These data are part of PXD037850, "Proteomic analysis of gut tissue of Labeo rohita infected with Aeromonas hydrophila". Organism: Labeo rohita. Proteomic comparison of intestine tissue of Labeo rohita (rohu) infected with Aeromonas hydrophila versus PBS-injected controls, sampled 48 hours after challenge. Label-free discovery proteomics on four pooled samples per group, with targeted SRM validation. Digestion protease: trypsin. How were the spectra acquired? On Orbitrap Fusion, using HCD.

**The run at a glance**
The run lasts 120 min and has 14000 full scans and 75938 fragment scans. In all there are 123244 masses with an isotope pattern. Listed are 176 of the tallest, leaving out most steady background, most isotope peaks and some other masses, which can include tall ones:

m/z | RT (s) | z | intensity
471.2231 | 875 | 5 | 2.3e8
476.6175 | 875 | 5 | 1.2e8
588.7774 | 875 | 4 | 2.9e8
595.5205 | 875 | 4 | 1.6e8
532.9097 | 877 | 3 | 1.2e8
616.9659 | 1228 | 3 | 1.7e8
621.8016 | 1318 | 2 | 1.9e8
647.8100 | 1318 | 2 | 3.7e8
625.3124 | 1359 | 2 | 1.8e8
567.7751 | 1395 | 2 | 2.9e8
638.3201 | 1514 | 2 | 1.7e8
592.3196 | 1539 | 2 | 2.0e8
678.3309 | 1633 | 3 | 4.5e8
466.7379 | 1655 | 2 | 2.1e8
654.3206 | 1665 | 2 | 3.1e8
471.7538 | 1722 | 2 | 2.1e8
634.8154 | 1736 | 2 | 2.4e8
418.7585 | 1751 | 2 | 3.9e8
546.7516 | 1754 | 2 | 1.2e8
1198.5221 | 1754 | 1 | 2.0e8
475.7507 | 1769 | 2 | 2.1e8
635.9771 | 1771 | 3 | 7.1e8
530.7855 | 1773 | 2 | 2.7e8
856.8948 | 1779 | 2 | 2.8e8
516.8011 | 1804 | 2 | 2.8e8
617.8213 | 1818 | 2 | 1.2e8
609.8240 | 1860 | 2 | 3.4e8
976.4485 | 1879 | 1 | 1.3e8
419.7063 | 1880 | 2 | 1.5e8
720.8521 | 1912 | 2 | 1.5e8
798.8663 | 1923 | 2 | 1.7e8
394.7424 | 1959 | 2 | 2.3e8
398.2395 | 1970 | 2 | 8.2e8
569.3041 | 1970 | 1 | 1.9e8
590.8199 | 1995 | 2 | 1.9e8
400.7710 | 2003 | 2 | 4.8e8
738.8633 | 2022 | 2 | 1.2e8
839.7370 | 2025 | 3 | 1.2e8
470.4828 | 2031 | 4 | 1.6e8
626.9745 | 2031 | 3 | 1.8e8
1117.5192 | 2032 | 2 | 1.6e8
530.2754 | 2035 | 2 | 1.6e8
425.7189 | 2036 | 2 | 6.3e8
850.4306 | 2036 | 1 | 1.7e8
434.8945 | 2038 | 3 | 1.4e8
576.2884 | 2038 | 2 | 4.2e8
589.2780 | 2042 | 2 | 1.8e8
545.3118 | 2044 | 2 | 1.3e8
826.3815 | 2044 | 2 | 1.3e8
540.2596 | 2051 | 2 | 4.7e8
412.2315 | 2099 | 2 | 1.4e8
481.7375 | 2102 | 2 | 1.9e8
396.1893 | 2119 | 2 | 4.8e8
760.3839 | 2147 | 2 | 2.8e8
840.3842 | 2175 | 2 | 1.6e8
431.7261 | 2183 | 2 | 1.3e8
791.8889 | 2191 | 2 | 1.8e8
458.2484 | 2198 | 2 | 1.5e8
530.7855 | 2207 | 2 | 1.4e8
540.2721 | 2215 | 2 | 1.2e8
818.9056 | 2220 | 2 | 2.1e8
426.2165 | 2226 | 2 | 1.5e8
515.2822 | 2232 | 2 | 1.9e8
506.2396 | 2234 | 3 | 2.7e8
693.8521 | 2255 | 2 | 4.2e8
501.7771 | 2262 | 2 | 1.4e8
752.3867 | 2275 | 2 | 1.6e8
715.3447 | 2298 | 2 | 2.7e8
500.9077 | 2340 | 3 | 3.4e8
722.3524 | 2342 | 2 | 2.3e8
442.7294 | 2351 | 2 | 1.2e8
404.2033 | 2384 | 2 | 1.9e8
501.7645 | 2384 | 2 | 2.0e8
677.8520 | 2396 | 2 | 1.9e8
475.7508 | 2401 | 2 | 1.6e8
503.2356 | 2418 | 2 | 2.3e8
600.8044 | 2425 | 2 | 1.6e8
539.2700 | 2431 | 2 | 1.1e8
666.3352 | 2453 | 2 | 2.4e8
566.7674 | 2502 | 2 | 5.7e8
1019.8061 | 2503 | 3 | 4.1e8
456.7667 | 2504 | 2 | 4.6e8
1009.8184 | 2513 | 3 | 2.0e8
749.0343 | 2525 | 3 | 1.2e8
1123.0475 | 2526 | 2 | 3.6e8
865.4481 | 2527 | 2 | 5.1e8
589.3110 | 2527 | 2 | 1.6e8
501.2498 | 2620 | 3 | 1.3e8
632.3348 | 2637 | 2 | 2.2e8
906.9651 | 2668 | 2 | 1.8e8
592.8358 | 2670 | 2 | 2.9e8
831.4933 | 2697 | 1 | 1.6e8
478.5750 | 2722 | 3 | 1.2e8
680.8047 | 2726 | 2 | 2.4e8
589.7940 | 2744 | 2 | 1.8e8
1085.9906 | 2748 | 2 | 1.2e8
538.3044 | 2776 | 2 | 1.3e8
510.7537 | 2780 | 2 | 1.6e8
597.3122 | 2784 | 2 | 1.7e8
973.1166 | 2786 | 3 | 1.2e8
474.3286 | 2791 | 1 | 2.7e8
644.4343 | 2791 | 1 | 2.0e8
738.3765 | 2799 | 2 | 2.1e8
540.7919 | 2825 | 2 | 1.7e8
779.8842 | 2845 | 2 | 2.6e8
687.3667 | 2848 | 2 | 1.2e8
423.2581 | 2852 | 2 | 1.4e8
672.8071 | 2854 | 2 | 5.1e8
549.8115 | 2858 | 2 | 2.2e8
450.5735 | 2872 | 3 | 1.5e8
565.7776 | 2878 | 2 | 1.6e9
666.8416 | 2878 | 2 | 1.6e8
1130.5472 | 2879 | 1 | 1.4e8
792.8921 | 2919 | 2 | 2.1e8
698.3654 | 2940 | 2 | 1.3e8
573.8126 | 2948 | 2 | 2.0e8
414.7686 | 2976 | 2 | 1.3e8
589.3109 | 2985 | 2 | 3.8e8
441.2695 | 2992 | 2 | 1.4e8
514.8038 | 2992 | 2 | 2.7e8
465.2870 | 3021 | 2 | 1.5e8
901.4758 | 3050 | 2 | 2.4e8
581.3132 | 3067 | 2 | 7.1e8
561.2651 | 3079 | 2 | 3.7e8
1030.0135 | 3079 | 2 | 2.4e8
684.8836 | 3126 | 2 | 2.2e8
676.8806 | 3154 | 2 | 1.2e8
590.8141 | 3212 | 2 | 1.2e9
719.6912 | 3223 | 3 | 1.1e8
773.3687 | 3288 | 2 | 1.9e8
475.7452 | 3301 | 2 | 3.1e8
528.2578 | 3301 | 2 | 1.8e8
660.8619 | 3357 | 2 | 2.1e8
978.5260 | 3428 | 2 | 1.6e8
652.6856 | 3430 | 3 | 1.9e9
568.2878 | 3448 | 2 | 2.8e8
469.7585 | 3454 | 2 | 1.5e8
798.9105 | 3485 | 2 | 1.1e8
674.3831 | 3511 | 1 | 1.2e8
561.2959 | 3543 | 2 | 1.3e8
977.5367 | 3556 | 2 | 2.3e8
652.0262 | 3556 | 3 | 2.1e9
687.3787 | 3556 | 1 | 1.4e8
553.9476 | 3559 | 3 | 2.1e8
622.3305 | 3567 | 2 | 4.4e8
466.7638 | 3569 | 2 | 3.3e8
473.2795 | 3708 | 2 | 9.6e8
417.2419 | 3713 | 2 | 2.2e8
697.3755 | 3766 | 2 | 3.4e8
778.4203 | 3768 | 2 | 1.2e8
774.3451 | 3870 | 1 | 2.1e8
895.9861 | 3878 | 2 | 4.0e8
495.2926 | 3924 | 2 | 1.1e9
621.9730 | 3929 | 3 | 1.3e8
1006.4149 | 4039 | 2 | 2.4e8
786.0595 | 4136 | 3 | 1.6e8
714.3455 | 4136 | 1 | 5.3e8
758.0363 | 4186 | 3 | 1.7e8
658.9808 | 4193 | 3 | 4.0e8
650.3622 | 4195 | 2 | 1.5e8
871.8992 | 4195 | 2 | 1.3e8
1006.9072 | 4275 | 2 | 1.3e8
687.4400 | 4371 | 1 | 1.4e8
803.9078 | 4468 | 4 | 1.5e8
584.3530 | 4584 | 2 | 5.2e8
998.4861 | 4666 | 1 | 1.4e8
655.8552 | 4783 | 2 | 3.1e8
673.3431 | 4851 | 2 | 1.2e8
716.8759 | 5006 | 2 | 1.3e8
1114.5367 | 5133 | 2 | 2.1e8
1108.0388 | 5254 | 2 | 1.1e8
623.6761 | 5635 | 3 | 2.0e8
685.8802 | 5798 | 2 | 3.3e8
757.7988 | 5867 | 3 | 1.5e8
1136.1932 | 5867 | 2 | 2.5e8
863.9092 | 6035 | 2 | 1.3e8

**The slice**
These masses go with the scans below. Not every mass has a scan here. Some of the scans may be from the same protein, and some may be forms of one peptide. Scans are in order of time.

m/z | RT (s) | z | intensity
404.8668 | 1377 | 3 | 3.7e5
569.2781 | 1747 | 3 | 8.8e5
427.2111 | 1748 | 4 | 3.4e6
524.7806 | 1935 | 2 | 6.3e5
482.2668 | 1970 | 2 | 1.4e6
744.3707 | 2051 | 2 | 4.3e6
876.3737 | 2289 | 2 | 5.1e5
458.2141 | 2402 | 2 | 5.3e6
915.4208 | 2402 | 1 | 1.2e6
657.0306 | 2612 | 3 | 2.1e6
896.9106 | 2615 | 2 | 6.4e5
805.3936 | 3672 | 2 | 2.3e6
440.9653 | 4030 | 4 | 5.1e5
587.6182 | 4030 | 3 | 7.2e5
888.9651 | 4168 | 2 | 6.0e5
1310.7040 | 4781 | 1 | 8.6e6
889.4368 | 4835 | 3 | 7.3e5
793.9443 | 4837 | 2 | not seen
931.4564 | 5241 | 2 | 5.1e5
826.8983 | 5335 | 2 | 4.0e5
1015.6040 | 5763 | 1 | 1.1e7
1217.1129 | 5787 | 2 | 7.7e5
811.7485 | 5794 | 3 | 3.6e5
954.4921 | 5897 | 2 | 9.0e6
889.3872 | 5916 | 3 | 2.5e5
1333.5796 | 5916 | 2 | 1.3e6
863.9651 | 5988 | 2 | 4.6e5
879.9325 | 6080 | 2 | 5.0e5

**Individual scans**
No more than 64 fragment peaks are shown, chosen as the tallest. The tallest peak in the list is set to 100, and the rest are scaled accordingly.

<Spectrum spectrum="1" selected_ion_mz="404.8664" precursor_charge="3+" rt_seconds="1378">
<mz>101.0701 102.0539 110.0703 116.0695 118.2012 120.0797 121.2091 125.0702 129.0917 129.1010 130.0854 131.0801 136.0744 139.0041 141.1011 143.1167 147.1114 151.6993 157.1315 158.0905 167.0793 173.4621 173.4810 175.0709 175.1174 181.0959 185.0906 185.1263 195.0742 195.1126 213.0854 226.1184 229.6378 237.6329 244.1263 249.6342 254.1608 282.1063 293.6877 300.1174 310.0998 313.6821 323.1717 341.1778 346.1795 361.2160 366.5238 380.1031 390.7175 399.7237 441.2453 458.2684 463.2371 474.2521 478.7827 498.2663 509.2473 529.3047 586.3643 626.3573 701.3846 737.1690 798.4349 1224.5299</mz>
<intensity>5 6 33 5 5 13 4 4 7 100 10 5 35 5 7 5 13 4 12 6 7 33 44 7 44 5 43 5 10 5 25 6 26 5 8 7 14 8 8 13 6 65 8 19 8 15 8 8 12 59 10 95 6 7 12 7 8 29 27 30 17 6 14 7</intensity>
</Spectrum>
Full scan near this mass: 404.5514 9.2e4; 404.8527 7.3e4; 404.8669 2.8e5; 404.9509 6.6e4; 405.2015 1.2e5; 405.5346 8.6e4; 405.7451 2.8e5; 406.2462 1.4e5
Annotation: 458.2684 = y4, 399.7237 = y7++, 175.1174 = y1, 185.0906 = a2, 586.3643 = y5, 229.6378 = y4++, 213.0854 = b2, 341.1778 = int(PDK), 701.3846 = y6, 361.2160 = y3, 798.4349 = y7, 300.1174 = b3, 390.7175 = y7-H2O++, 441.2453 = y4-NH3, 195.0742 = b2-H2O, 282.1063 = b3-H2O, 366.5238 = y10+++, 293.6877 = y5++, 158.0905 = y1-NH3
Peptide call: DPSDPDKPSVR
Match probability: 0.99
Source protein: Kynureninase (KYNU, A0A498NKT3)

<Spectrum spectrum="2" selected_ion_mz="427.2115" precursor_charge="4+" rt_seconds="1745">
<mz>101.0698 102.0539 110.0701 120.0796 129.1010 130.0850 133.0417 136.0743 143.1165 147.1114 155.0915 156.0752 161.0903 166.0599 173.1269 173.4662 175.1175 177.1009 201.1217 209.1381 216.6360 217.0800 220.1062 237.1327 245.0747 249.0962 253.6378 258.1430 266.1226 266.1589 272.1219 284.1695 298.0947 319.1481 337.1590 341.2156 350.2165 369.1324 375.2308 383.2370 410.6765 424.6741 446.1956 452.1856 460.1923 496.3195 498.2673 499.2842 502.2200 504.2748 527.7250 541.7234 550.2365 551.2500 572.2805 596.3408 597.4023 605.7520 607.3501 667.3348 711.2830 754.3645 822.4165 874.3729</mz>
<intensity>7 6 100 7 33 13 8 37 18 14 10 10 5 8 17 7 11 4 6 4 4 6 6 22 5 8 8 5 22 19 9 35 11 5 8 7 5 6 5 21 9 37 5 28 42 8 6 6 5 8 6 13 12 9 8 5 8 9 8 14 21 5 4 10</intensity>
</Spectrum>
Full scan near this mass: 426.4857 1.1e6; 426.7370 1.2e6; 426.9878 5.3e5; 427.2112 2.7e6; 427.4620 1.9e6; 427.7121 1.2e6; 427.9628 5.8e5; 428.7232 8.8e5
Annotation: 110.0701 = H immonium, 460.1923 = b8++, 136.0743 = Y immonium, 424.6741 = b7++, 284.1695 = y2, 129.1010 = y1-H2O, 452.1856 = b4, 266.1226 = b2, 237.1327 = int(VH), 711.2830 = b6, 383.2370 = y3, 266.1589 = y2-H2O, 147.1114 = y1, 541.7234 = b9++, 130.0850 = y1-NH3, 298.0947 = int(C[+57.0215]H), 605.7520 = b10++, 551.2500 = b5, 133.0417 = C(cam) immonium, 337.1590 = b3, 504.2748 = int(YQIV), 249.0962 = b2-NH3, 496.3195 = y4, 607.3501 = y5-NH3, 101.0698 = Q immonium, 341.2156 = int(QIV), 369.1324 = int(C[+57.0215]HA), 498.2673 = y8++, 350.2165 = int(IVH), 319.1481 = b3-H2O, 209.1381 = int(VH-CO)
Peptide call: HQADVC[+57.0215]HAYQIVHK
Match probability: 0.99
Source protein: Pecanex-like protein (ROHU_035655, A0A498LHW1)

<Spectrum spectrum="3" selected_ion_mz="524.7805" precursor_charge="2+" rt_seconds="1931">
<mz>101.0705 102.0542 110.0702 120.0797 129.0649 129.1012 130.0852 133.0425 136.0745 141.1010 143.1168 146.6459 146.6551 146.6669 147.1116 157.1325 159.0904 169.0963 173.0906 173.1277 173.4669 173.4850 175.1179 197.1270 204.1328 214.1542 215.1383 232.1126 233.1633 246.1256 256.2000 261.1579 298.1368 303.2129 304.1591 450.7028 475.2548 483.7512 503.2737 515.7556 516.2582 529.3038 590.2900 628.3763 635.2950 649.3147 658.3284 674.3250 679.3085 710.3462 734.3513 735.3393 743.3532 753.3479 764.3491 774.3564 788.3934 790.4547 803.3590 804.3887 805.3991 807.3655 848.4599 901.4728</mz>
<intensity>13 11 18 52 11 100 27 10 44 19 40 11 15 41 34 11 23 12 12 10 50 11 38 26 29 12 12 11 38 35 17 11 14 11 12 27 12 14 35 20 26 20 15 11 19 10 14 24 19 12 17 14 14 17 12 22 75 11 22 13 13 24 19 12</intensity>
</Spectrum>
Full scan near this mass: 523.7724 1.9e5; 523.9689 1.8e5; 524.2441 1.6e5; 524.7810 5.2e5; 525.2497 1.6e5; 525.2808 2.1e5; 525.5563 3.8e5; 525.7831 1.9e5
Annotation: none
Peptide call: no peptide assigned

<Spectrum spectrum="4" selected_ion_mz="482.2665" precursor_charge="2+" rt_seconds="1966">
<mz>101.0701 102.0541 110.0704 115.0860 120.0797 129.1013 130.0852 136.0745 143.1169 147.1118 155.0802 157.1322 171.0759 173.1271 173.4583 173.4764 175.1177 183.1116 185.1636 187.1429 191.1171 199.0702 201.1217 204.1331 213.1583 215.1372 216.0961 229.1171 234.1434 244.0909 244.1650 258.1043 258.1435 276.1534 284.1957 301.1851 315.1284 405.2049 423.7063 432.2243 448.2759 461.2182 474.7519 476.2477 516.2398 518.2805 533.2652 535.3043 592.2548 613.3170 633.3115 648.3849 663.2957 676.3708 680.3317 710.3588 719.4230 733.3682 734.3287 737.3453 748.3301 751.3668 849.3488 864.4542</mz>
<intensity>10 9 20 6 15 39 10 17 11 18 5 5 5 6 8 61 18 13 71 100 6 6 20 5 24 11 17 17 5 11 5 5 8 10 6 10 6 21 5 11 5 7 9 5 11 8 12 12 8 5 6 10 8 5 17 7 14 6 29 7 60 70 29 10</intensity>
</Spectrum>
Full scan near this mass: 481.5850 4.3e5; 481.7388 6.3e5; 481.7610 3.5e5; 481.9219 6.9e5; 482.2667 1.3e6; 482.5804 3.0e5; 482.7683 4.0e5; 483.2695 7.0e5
Annotation: 185.1636 = a2, 751.3668 = y7, 129.1013 = y1-H2O, 213.1583 = b2, 405.2049 = y4, 147.1118 = y1, 680.3317 = y6, 120.0797 = F immonium, 533.2652 = y5, 516.2398 = y5-NH3, 130.0852 = y1-NH3, 101.0701 = Q immonium, 864.4542 = y8, 284.1957 = b3, 234.1434 = y2
Peptide call: VIAFQGNSK
Match probability: 0.99
Source protein: Pecanex-like protein (ROHU_035655, A0A498LHW1)

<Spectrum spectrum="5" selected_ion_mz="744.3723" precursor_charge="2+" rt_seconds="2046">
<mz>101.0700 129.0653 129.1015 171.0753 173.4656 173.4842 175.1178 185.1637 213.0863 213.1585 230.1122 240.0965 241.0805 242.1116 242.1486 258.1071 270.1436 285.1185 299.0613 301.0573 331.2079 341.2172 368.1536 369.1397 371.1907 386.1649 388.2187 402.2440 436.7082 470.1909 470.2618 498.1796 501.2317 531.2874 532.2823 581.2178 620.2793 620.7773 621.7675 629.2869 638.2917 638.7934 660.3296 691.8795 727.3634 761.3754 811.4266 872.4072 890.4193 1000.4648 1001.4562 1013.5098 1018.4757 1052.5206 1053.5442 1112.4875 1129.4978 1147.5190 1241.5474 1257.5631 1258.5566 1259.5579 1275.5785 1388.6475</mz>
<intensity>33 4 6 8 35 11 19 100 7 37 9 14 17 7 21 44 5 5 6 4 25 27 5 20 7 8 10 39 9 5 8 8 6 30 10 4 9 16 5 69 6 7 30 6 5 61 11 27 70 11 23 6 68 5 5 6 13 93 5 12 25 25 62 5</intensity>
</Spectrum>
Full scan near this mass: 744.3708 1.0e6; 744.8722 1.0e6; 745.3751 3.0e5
Annotation: 185.1637 = a2, 1147.5190 = y10, 890.4193 = y8, 629.2869 = y11-H2O++, 1018.4757 = y9, 1275.5785 = y11, 761.3754 = y7, 258.1071 = int(QE), 402.2440 = y4, 213.1585 = b2, 101.0700 = Q immonium, 660.3296 = y6, 531.2874 = y5, 872.4072 = y8-H2O, 341.2172 = b3, 1259.5579 = y11-NH3 M+1, 1258.5566 = y11-NH3, 331.2079 = y3, 1001.4562 = y9-NH3, 242.1486 = int(IQ), 175.1178 = y1, 240.0965 = int(QE-H2O), 1129.4978 = y10-H2O, 1257.5631 = y11-H2O, 1000.4648 = y9-H2O, 230.1122 = int(QE-CO), 436.7082 = y8-H2O++, 470.2618 = b4, 386.1649 = int(QEQ), 371.1907 = int(IQE), 638.7934 = y11++ M+1, 501.2317 = y9-NH3++, 638.2917 = y11++, 368.1536 = int(QEQ-H2O), 727.3634 = b6, 129.0653 = int(AG)
Peptide call: VIQEQETEEAGVR
Match probability: 0.99
Source protein: a variant or close relative of Interferon-induced protein with tetratricopeptide repeats 1 (H4Q32_011002, A0ABQ8LV83)

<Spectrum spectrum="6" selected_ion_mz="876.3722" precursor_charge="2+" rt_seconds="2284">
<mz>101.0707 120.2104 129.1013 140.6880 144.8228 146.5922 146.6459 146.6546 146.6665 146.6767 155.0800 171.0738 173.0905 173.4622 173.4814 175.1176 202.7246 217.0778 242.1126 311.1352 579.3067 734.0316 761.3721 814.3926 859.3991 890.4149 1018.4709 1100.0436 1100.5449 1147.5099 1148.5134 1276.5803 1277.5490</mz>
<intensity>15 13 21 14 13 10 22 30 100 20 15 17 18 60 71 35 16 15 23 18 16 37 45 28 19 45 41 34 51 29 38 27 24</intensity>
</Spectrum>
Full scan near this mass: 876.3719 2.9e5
Annotation: 890.4149 = y8, 761.3721 = y7, 1018.4709 = y9, 1148.5134 = y10 M+1, 175.1176 = y1, 1147.5099 = y10, 173.0905 = a2, 101.0707 = Q immonium
Peptide call: AESGMEEQETEEAGVR
Match probability: 0.90
Source protein: Interferon-induced protein with tetratricopeptide repeats 1 (H4Q32_011002, A0ABQ8LV83)

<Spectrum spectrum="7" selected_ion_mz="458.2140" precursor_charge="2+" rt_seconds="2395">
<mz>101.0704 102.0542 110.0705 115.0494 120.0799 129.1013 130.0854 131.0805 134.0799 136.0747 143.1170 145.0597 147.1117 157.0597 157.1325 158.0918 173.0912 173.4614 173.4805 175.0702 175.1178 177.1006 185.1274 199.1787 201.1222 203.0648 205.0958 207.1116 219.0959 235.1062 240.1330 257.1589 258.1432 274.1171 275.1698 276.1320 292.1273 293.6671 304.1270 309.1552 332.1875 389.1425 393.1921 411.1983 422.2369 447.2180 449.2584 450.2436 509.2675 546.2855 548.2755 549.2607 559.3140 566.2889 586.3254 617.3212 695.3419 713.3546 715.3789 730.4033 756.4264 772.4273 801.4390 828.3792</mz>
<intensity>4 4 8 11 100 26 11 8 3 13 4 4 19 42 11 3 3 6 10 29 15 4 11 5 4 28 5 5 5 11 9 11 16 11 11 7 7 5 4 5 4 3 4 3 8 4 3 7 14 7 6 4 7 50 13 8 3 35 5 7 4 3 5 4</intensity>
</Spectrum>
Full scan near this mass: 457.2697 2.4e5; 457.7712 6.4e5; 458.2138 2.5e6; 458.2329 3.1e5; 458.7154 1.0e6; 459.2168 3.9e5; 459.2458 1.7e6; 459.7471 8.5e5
Annotation: 120.0799 = F immonium, 566.2889 = y5, 713.3546 = y6, 175.0702 = a2, 203.0648 = b2, 129.1013 = y1-H2O, 147.1117 = y1, 258.1432 = y2-NH3, 509.2675 = y4, 275.1698 = y2, 130.0854 = y1-NH3, 257.1589 = y2-H2O, 274.1171 = int(FGS-H2O), 235.1062 = int(SF), 422.2369 = y3, 292.1273 = int(FGS), 276.1320 = int(FQ), 548.2755 = y5-H2O, 205.0958 = int(FG), 207.1116 = int(SF-CO), 828.3792 = y7, 549.2607 = y5-NH3, 145.0597 = int(GS), 177.1006 = int(FG-CO), 101.0704 = Q immonium, 695.3419 = y6-H2O, 389.1425 = b4-H2O
Peptide call: SDFGSFQK
Match probability: 0.99
Source protein: Superoxide dismutase (ROHU_027244, A0A498LKV8)
Probably mixed in: IALAVDNAK [z=2] - 185.1274 = b2, 332.1875 = y3, 447.2180 = y4, 546.2855 = y5, 617.3212 = y6, 730.4033 = y7, 801.4390 = y8

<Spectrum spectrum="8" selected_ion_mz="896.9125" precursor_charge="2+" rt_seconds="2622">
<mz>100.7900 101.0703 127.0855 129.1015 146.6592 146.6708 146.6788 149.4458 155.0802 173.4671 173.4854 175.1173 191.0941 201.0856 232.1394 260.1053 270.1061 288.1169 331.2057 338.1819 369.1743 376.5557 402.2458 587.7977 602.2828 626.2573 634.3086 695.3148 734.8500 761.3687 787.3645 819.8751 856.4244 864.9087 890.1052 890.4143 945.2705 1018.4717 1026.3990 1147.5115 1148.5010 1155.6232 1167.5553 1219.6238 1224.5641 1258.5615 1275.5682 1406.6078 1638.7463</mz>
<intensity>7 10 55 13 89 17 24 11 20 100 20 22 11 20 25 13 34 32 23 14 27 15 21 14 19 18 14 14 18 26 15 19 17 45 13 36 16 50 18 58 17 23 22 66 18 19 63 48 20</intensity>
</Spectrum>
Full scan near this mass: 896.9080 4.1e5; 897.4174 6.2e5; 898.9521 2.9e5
Annotation: 1275.5682 = y11, 1147.5115 = y10, 1018.4717 = y9, 1406.6078 = y12, 890.4143 = y8, 270.1061 = b3-H2O, 288.1169 = b3, 369.1743 = b4-H2O, 761.3687 = y7, 331.2057 = y3, 175.1173 = y1, 402.2458 = y4, 201.0856 = b2, 101.0703 = Q immonium
Peptide call: AESVMQEQETEEAGVR
Match probability: 0.90
Source protein: Interferon-induced protein with tetratricopeptide repeats 1 (H4Q32_011002, A0ABQ8LV83)

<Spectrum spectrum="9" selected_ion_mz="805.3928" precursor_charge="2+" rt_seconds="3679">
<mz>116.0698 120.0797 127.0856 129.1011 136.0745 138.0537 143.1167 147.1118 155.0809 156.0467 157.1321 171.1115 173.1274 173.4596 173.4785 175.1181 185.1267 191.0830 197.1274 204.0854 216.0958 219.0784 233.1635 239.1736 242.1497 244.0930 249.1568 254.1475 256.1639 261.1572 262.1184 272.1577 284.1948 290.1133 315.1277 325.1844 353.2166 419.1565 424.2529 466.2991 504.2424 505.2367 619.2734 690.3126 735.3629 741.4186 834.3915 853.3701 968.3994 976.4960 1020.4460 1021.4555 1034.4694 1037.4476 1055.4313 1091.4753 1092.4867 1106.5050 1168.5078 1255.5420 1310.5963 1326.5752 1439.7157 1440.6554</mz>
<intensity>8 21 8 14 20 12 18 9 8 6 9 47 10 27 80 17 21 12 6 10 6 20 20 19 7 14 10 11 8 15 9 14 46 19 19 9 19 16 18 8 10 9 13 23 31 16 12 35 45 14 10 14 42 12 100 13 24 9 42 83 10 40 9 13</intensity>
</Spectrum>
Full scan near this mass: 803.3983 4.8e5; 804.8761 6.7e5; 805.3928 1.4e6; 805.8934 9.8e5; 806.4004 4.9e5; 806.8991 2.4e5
Annotation: 1055.4313 = y9, 1255.5420 = y11, 171.1115 = b2, 284.1948 = b3, 968.3994 = y8, 1168.5078 = y10, 1326.5752 = y12, 853.3701 = y7, 690.3126 = y6, 185.1267 = int(AL), 136.0745 = Y immonium, 424.2529 = b5-H2O, 143.1167 = a2, 175.1181 = y1, 272.1577 = int(LAS), 619.2734 = y5, 254.1475 = int(LAS-H2O), 505.2367 = y4, 157.1321 = int(AL-CO), 256.1639 = int(ALA)
Peptide call: VALASLSDYANNSER
Match probability: 0.99
Source protein: Interferon-induced protein with tetratricopeptide repeats 1 (H4Q32_011002, A0ABQ8LV83)

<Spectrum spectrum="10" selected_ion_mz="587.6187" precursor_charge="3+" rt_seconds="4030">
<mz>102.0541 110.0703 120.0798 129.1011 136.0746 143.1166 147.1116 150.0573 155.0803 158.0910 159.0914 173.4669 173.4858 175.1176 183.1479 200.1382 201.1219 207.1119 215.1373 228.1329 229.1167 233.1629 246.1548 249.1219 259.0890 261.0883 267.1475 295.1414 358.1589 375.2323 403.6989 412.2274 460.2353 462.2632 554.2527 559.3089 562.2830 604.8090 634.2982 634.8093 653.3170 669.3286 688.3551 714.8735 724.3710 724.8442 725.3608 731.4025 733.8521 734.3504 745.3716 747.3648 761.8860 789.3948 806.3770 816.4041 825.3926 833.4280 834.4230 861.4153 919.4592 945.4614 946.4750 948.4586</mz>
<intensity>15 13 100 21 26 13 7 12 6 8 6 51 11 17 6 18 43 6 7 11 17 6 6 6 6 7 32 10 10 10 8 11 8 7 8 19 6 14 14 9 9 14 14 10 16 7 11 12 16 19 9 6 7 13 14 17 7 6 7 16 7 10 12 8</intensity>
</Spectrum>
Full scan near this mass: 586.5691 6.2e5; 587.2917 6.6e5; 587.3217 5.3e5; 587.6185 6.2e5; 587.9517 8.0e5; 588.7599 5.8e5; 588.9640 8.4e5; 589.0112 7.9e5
Annotation: 120.0798 = F immonium, 267.1475 = a2, 734.3504 = y12++ M+1, 175.1176 = y1, 724.3710 = y6, 733.8521 = y12++, 102.0541 = E immonium, 669.3286 = y11++, 604.8090 = y10++, 110.0703 = H immonium, 375.2323 = y3, 295.1414 = b2, 948.4586 = y8, 158.0910 = y1-NH3, 724.8442 = y12-H2O++
Peptide call: FFEEFLSHHPDSLR
Match probability: 0.99
Source protein: Interferon-induced protein with tetratricopeptide repeats 1 (H4Q32_011002, A0ABQ8LV83)

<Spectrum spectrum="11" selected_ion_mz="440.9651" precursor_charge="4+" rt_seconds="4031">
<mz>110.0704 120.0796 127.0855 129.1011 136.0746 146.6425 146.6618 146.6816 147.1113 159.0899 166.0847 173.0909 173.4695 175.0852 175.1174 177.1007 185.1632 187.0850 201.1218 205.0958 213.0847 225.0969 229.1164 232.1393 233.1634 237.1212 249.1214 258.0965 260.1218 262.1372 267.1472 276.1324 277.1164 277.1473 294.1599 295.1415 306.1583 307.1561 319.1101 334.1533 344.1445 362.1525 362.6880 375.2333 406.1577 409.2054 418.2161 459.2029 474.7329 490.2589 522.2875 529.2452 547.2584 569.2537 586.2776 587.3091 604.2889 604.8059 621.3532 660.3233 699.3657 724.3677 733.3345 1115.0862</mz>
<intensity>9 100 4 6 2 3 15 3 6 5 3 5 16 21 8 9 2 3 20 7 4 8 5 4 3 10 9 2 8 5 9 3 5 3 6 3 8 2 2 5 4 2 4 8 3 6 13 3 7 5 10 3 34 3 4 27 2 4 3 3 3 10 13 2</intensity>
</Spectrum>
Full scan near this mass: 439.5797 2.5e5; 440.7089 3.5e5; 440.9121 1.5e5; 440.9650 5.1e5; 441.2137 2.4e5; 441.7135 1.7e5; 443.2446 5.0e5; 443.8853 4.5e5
The same neutral mass as scan 10, at another charge and at about the same time. The peaks in common include that scan's b2, y1, y3, y6 and y10++.
Annotation: 120.0796 = F immonium, 587.3091 = y5, 201.1218 = int(LS), 724.3677 = y6, 237.1212 = y4-NH3++, 267.1472 = a2, 110.0704 = H immonium, 249.1214 = int(FE-CO), 175.1174 = y1, 375.2333 = y3, 225.0969 = int(SH), 474.7329 = y8++, 294.1599 = y5++, 277.1164 = int(FE), 490.2589 = y4, 604.8059 = y10++, 362.6880 = y6++, 213.0847 = int(PD), 344.1445 = int(SHH-H2O), 295.1415 = b2, 459.2029 = int(SHHP), 406.1577 = int(FEE), 660.3233 = y11-H2O++, 362.1525 = int(SHH)
Peptide call: FFEEFLSHHPDSLR
Match probability: 0.99
Source protein: Interferon-induced protein with tetratricopeptide repeats 1 (H4Q32_011002, A0ABQ8LV83)

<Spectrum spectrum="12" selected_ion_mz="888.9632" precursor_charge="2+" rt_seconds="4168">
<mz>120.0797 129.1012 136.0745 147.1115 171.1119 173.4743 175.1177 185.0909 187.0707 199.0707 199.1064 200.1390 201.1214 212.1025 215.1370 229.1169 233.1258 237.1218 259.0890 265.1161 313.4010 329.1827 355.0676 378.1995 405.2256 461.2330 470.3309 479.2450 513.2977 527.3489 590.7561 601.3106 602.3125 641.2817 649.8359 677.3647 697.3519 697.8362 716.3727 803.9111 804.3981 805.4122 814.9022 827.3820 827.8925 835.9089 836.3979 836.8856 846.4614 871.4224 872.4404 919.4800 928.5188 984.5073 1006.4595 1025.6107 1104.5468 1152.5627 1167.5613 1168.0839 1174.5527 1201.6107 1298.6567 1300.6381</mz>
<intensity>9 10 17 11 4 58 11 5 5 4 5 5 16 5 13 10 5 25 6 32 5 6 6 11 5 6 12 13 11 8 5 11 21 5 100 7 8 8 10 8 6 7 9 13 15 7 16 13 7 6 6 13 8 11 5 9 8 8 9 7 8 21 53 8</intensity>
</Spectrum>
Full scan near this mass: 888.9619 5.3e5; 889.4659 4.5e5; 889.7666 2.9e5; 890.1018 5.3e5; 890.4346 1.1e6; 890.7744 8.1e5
Annotation: 649.8359 = y13++, 1298.6567 = y13, 265.1161 = b2, 237.1218 = a2, 602.3125 = y6, 1201.6107 = y12, 136.0745 = Y immonium, 201.1214 = y2-NH3, 215.1370 = int(IT), 479.2450 = b4, 919.4800 = y9, 147.1115 = y1, 378.1995 = b3, 601.3106 = y12++, 129.1012 = y1-H2O, 120.0797 = F immonium, 461.2330 = b4-H2O, 199.1064 = int(TP), 200.1390 = y2-H2O, 187.0707 = int(GE), 171.1119 = int(TP-CO)
Peptide call: TYITPPGQGFLPGETAK
Match probability: 0.99
Source protein: tRNA N6-adenosine threonylcarbamoyltransferase (H4Q32_021897, A0ABQ8MRW1)

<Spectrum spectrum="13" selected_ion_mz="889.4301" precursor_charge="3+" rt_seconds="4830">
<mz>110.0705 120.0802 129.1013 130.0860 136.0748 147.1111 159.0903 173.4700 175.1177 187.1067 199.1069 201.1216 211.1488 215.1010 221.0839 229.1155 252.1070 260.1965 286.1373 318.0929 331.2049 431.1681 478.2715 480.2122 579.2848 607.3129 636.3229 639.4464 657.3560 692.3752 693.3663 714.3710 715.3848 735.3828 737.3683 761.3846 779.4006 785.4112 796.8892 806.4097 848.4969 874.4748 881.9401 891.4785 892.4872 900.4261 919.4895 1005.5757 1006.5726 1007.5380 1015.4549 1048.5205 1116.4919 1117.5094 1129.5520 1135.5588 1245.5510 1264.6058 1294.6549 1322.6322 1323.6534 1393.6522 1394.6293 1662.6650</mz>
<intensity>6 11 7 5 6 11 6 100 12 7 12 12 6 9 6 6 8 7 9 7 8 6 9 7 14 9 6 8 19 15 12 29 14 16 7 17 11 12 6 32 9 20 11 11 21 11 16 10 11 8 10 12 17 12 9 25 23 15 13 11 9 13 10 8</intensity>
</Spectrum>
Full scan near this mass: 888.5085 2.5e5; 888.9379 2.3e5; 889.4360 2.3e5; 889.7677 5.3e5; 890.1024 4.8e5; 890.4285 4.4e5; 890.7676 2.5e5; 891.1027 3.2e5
Annotation: 714.3710 = y7, 1245.5510 = y12, 892.4872 = b8, 874.4748 = b8-H2O, 657.3560 = y6, 761.3846 = b7-H2O, 1116.4919 = y11, 692.3752 = b6, 579.2848 = b5, 1294.6549 = a12, 785.4112 = y8, 779.4006 = b7, 900.4261 = y9, 1322.6322 = b12, 1006.5726 = b9 M+1, 147.1111 = y1, 1005.5757 = b9, 1015.4549 = y10, 252.1070 = b2, 129.1013 = y1-H2O, 260.1965 = y2, 480.2122 = b4, 318.0929 = int(SDD), 110.0705 = H immonium, 130.0860 = y1-NH3
Peptide call: HNVEVLSLLSDDVETDDAGPGENLK
Match probability: 0.99
Source protein: Eukaryotic peptide chain release factor GTP-binding subunit ERF3A-like protein (ROHU_015824, A0A498NM51)
Probably mixed in: VDATEESELAQEFGVR [z=2] - 175.1177 = y1, 215.1010 = b2, 286.1373 = b3, 331.2049 = y3, 478.2715 = y4, 607.3129 = y5, 806.4097 = y7, 919.4895 = y8, 1264.6058 = y11, 1393.6522 = y12

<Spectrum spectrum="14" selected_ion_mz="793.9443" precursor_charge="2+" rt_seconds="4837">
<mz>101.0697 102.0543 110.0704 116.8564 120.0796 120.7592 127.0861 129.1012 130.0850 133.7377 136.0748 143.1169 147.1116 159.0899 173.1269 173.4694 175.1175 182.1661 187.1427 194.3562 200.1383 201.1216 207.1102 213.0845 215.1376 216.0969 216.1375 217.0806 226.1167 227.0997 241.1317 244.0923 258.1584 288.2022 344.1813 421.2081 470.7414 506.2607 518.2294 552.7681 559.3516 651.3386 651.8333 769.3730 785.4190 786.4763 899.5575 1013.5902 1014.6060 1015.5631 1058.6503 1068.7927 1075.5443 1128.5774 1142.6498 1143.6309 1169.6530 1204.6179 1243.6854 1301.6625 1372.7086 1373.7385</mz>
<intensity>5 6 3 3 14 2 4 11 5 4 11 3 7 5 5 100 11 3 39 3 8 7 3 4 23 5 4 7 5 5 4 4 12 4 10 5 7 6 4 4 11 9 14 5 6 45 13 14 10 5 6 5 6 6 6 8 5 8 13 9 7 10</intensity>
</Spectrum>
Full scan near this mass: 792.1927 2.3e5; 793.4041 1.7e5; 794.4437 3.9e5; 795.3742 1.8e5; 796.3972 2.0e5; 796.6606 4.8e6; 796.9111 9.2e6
Annotation: 786.4763 = y8, 187.1427 = a2, 215.1376 = b2, 1013.5902 = y10, 1243.6854 = y12, 899.5575 = y9, 175.1175 = y1, 559.3516 = y5, 344.1813 = b3, 1372.7086 = y13, 1142.6498 = y11, 785.4190 = p-NH3++, 102.0543 = E immonium, 288.2022 = y2
Peptide call: TLETENLGGLGTILR
Match probability: 0.99
Source protein: Interferon-induced protein with tetratricopeptide repeats 1 (H4Q32_011002, A0ABQ8LV83)

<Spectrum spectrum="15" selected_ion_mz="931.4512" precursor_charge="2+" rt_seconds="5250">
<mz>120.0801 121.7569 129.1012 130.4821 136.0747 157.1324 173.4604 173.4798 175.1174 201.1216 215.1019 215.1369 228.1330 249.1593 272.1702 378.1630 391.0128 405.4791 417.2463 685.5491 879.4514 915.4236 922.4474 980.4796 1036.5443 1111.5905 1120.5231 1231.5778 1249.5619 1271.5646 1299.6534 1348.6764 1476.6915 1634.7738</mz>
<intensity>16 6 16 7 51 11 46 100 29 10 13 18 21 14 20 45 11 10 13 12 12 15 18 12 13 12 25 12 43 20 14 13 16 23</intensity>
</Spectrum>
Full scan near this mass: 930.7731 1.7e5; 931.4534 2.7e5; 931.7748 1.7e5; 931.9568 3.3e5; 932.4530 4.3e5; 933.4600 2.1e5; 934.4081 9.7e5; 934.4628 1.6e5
Annotation: 1249.5619 = y10, 175.1174 = y1, 1120.5231 = y9, 1634.7738 = y14, 228.1330 = b2, 922.4474 = p-H2O++, 1476.6915 = y12, 417.2463 = y3, 1231.5778 = y10-H2O
Peptide call: VQSANIESEMQDLLER
Match probability: 0.90
Source protein: Interferon-induced protein with tetratricopeptide repeats 1 (H4Q32_011002, A0ABQ8LV83)

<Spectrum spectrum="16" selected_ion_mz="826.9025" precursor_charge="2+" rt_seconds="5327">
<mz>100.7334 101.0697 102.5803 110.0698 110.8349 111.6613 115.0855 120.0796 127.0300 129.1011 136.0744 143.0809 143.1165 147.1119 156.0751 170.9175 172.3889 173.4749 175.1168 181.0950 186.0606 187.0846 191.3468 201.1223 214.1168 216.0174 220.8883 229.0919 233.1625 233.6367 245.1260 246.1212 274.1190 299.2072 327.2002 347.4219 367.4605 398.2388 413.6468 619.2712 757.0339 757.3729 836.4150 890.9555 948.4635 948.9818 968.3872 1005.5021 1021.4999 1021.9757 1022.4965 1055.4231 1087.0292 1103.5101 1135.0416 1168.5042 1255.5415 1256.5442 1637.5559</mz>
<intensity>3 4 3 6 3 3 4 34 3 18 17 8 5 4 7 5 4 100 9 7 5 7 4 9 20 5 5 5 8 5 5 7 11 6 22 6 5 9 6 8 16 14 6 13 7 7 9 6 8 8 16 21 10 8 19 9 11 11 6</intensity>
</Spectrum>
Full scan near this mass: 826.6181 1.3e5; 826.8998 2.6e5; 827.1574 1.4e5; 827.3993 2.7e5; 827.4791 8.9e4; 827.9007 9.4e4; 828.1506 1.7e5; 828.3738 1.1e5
Relative to scan 9, this peptide measures about 43.02 Da heavier. The peaks in common include that scan's y1, y5, y8, y9, y10 and y11.
Annotation: 327.2002 = b3, 1055.4231 = y9, 214.1168 = b2, 136.0744 = Y immonium, 1256.5442 = y11 M+1, 1255.5415 = y11, 175.1168 = y1, 1168.5042 = y10, 398.2388 = b4, 968.3872 = y8, 143.0809 = b1, 619.2712 = y5, 299.2072 = a3, 115.0855 = a1
Peptide call: [+43.0058]-VALASLSDYANNSER
Match probability: 0.85
Source protein: Interferon-induced protein with tetratricopeptide repeats 1 (H4Q32_011002, A0ABQ8LV83)

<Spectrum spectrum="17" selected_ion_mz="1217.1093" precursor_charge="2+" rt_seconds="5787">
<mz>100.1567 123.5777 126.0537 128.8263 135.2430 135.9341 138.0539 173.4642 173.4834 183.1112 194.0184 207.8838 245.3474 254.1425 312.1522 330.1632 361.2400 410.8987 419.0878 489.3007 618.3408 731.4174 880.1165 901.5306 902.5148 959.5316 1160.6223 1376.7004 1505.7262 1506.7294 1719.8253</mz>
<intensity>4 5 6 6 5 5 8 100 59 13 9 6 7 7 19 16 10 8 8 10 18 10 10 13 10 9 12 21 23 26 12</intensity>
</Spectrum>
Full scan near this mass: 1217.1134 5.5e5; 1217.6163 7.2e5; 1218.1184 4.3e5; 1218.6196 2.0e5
Annotation: 1506.7294 = y13 M+1, 1505.7262 = y13, 1376.7004 = y12, 312.1522 = b3-H2O, 618.3408 = y5, 330.1632 = b3, 183.1112 = b2-H2O, 901.5306 = y8, 1160.6223 = y10, 731.4174 = y6, 489.3007 = y4, 361.2400 = y3
Peptide call: LSEVQSANVESEMQGLLEQTLK
Match probability: 0.90
Source protein: Interferon-induced protein with tetratricopeptide repeats 1 (H4Q32_011002, A0ABQ8LV83)

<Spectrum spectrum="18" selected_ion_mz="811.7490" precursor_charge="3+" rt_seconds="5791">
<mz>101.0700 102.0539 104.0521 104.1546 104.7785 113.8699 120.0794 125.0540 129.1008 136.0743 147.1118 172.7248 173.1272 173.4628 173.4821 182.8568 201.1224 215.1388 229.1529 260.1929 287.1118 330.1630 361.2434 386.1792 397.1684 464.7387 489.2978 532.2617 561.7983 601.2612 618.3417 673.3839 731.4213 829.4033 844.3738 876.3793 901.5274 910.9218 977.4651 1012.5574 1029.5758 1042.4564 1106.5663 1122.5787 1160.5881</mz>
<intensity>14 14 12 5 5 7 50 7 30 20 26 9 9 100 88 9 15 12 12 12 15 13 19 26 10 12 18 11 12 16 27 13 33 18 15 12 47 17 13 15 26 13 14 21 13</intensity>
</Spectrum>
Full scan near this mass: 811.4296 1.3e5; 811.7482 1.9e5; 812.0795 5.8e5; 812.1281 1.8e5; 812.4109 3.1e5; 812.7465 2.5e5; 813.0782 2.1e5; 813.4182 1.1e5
The same neutral mass as scan 17, in a different charge state and at about the same time. Shared peaks include scan 17's b3, y3, y4, y5, y6 and y8.
Annotation: 901.5274 = y8, 731.4213 = y6, 129.1008 = y1-H2O, 618.3417 = y5, 147.1118 = y1, 1029.5758 = y9, 361.2434 = y3, 489.2978 = y4, 829.4033 = b8, 1012.5574 = y9-NH3, 201.1224 = b2, 101.0700 = Q immonium, 102.0539 = E immonium, 330.1630 = b3, 260.1929 = y2, 104.0521 = M immonium, 173.1272 = a2
Peptide call: LSEVQSANVESEMQGLLEQTLK
Match probability: 0.90
Source protein: Interferon-induced protein with tetratricopeptide repeats 1 (H4Q32_011002, A0ABQ8LV83)

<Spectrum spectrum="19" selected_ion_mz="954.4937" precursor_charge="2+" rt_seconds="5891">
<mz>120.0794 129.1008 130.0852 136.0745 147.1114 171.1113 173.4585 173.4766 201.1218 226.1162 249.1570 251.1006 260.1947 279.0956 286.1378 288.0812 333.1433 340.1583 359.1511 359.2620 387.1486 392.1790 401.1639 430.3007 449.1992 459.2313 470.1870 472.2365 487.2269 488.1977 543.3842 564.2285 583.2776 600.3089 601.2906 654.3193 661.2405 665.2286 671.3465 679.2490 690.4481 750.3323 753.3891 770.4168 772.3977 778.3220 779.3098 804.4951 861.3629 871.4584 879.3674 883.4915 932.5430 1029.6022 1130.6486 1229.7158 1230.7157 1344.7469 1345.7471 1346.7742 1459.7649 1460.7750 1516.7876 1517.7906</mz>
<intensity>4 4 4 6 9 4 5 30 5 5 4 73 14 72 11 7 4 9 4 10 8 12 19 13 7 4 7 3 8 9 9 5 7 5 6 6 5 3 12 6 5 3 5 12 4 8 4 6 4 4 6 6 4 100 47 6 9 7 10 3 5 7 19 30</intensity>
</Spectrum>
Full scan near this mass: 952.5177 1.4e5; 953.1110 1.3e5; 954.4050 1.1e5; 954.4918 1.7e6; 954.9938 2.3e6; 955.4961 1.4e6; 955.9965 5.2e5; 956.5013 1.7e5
Annotation: 1029.6022 = y9, 251.1006 = a2, 279.0956 = b2, 1130.6486 = y10, 1517.7906 = y14 M+1, 401.1639 = int(IGDD), 1516.7876 = y14, 260.1947 = y2, 430.3007 = y4, 392.1790 = b3, 671.3465 = int(PQNFLA), 286.1378 = int(IGD), 359.2620 = y3, 1345.7471 = y12 M+1, 147.1114 = y1, 1230.7157 = y11 M+1, 340.1583 = int(PQN), 543.3842 = y5, 487.2269 = int(PQNF), 387.1486 = int(GDDV), 778.3220 = b7, 288.0812 = int(GDD), 1344.7469 = y12, 1460.7750 = y13 M+1, 449.1992 = b4, 804.4951 = y7, 679.2490 = b6, 1229.7158 = y11, 879.3674 = b8, 136.0745 = Y immonium, 564.2285 = b5, 600.3089 = int(PQNFL), 1459.7649 = y13, 226.1162 = int(PQ), 661.2405 = b6-H2O, 690.4481 = y6, 201.1218 = int(VT), 120.0794 = F immonium, 129.1008 = y1-H2O, 861.3629 = b8-H2O, 171.1113 = int(IG), 130.0852 = y1-NH3, 932.5430 = y8
Peptide call: DYIGDDVTPQNFLAVLK
Match probability: 0.99
Source protein: Pecanex-like protein (ROHU_035655, A0A498LHW1)

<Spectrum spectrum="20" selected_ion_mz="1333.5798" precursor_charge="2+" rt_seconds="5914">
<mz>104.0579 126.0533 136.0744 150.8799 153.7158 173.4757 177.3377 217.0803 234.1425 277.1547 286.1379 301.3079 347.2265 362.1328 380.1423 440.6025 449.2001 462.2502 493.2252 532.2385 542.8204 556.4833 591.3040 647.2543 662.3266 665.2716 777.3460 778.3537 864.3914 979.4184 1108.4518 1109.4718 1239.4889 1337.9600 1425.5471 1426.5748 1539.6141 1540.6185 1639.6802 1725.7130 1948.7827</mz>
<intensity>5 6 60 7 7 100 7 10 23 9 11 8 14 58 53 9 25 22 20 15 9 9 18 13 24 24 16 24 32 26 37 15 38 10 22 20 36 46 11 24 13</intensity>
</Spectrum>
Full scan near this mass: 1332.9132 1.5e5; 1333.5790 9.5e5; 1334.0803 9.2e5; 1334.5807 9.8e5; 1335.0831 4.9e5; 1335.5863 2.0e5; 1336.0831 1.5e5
Annotation: 136.0744 = Y immonium, 362.1328 = b3-H2O, 380.1423 = b3, 1540.6185 = y13 M+1, 1239.4889 = y11, 1108.4518 = y10, 1539.6141 = y13, 864.3914 = y8, 979.4184 = y9, 449.2001 = int(YLGD), 665.2716 = b6, 662.3266 = y6, 1725.7130 = y15, 778.3537 = b7, 234.1425 = y2, 462.2502 = y4, 493.2252 = b4, 777.3460 = y7, 532.2385 = b5-H2O, 347.2265 = y3, 647.2543 = b6-H2O, 286.1379 = int(LGD), 217.0803 = b2, 277.1547 = int(YL)
Peptide call: DTYLGDLYSVNWMEDSDAEDLSK
Match probability: 0.99
Source protein: Pecanex-like protein (ROHU_035655, A0A498LHW1)

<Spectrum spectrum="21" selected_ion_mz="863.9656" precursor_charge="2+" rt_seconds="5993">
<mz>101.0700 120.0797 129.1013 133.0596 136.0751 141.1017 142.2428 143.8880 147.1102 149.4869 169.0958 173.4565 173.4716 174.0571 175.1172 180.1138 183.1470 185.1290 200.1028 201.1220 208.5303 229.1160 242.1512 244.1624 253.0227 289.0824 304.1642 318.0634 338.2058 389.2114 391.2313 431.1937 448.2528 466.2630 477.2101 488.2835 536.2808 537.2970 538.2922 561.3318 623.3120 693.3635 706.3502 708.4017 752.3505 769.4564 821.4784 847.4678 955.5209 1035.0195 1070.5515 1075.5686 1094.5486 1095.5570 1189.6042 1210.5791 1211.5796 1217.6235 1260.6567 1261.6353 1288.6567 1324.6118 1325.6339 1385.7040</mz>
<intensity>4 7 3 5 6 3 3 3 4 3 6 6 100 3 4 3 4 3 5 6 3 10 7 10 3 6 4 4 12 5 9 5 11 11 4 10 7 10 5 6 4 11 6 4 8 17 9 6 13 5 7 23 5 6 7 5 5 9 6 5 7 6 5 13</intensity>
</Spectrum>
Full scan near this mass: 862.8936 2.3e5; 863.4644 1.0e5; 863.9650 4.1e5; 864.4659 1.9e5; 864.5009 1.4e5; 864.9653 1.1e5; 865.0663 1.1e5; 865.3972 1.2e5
Annotation: 769.4564 = y7, 1385.7040 = y12, 955.5209 = y8, 693.3635 = y12++, 244.1624 = y2, 229.1160 = b2, 488.2835 = y4, 1217.6235 = y10, 391.2313 = y3, 120.0797 = F immonium, 1288.6567 = y11, 1070.5515 = y9, 201.1220 = a2, 147.1102 = y1, 129.1013 = y1-H2O
Peptide call: LDIPAFDWPIAPFPK
Match probability: 0.99
Source protein: 4-aminobutyrate aminotransferase, mitochondrial (ROHU_005689, A0A498NBJ5)

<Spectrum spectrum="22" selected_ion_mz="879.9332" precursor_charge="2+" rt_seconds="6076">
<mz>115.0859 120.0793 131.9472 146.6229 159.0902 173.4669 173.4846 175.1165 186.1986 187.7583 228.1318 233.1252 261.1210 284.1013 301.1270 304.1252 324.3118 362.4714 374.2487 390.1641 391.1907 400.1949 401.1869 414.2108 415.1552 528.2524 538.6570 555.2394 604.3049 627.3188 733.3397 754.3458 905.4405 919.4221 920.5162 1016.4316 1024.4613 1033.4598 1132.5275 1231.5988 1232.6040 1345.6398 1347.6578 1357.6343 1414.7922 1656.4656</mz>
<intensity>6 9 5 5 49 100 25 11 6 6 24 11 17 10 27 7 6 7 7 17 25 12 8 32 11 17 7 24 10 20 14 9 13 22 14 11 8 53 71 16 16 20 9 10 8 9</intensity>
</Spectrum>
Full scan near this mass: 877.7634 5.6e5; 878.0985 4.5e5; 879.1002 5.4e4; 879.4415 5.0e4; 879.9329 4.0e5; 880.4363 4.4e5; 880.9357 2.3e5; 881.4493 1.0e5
Annotation: 1132.5275 = y9, 1033.4598 = y8, 159.0902 = W immonium, 414.2108 = b3, 301.1270 = int(WN), 391.1907 = y3, 228.1318 = b2, 919.4221 = y7, 627.3188 = b5, 1345.6398 = y11, 528.2524 = b4, 1232.6040 = y10 M+1, 1231.5988 = y10, 733.3397 = y6, 400.1949 = int(WNV), 1016.4316 = y8-NH3, 175.1165 = y1, 604.3049 = y5
Peptide call: [+43.0058]-AIWNVVNWENVSER
Match probability: 0.85
Source protein: Superoxide dismutase (ROHU_027244, A0A498LKV8)

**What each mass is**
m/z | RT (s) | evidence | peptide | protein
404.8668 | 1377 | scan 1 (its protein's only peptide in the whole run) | DPSDPDKPSVR | KYNU (rests on one peptide)
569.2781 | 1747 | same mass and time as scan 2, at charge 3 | HQADVC[+57.0215]HAYQIVHK | Pecanex-like protein (A0A498LHW1)
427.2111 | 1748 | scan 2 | HQADVC[+57.0215]HAYQIVHK | Pecanex-like protein (A0A498LHW1)
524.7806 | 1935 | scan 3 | not assigned | -
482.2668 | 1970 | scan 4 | VIAFQGNSK | Pecanex-like protein (A0A498LHW1)
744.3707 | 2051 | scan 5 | VIQEQETEEAGVR | a variant or close relative of Interferon-induced protein with tetratricopeptide repeats 1 (A0ABQ8LV83)
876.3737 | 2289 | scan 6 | AESGMEEQETEEAGVR | Interferon-induced protein with tetratricopeptide repeats 1 (A0ABQ8LV83)
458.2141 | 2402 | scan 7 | SDFGSFQK | Superoxide dismutase (A0A498LKV8)
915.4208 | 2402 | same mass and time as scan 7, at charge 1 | SDFGSFQK | Superoxide dismutase (A0A498LKV8)
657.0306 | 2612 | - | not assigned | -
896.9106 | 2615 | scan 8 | AESVMQEQETEEAGVR | Interferon-induced protein with tetratricopeptide repeats 1 (A0ABQ8LV83)
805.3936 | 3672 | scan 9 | VALASLSDYANNSER | Interferon-induced protein with tetratricopeptide repeats 1 (A0ABQ8LV83)
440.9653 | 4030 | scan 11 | FFEEFLSHHPDSLR | Interferon-induced protein with tetratricopeptide repeats 1 (A0ABQ8LV83)
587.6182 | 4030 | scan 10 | FFEEFLSHHPDSLR | Interferon-induced protein with tetratricopeptide repeats 1 (A0ABQ8LV83)
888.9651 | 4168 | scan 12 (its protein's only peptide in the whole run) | TYITPPGQGFLPGETAK | tRNA N6-adenosine threonylcarbamoyltransferase (A0ABQ8MRW1) (rests on one peptide)
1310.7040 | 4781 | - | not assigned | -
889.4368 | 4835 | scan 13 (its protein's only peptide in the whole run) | HNVEVLSLLSDDVETDDAGPGENLK | Eukaryotic peptide chain release factor GTP-binding subunit ERF3A-like protein (A0A498NM51) (rests on one peptide)
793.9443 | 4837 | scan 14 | TLETENLGGLGTILR | Interferon-induced protein with tetratricopeptide repeats 1 (A0ABQ8LV83)
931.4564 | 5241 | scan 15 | VQSANIESEMQDLLER | Interferon-induced protein with tetratricopeptide repeats 1 (A0ABQ8LV83)
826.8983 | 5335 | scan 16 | [+43.0058]-VALASLSDYANNSER | Interferon-induced protein with tetratricopeptide repeats 1 (A0ABQ8LV83)
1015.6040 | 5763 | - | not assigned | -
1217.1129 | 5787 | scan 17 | LSEVQSANVESEMQGLLEQTLK | Interferon-induced protein with tetratricopeptide repeats 1 (A0ABQ8LV83)
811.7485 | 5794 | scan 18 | LSEVQSANVESEMQGLLEQTLK | Interferon-induced protein with tetratricopeptide repeats 1 (A0ABQ8LV83)
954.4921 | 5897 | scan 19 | DYIGDDVTPQNFLAVLK | Pecanex-like protein (A0A498LHW1)
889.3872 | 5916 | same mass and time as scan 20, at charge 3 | DTYLGDLYSVNWMEDSDAEDLSK | Pecanex-like protein (A0A498LHW1)
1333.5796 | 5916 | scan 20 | DTYLGDLYSVNWMEDSDAEDLSK | Pecanex-like protein (A0A498LHW1)
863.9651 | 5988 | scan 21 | LDIPAFDWPIAPFPK | 4-aminobutyrate aminotransferase, mitochondrial (A0A498NBJ5)
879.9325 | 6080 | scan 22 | [+43.0058]-AIWNVVNWENVSER | Superoxide dismutase (A0A498LKV8)

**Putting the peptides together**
- Scans 2, 4, 19 and 20: 4 peptides of Pecanex-like protein (ROHU_035655, A0A498LHW1). These scans cover residues 2034-2047, 2091-2107, 2214-2236 and 2268-2276 of its 2332 residues.
- Scans 5, 6, 8, 9, 10, 11, 14, 15, 16, 17 and 18: 8 peptides of Interferon-induced protein with tetratricopeptide repeats 1 (H4Q32_011002, A0ABQ8LV83) or of its close relatives.
- Scans 7 and 22: 2 peptides of Superoxide dismutase (ROHU_027244, A0A498LKV8). These scans cover residues 125-132 and 205-218 of its 224 residues.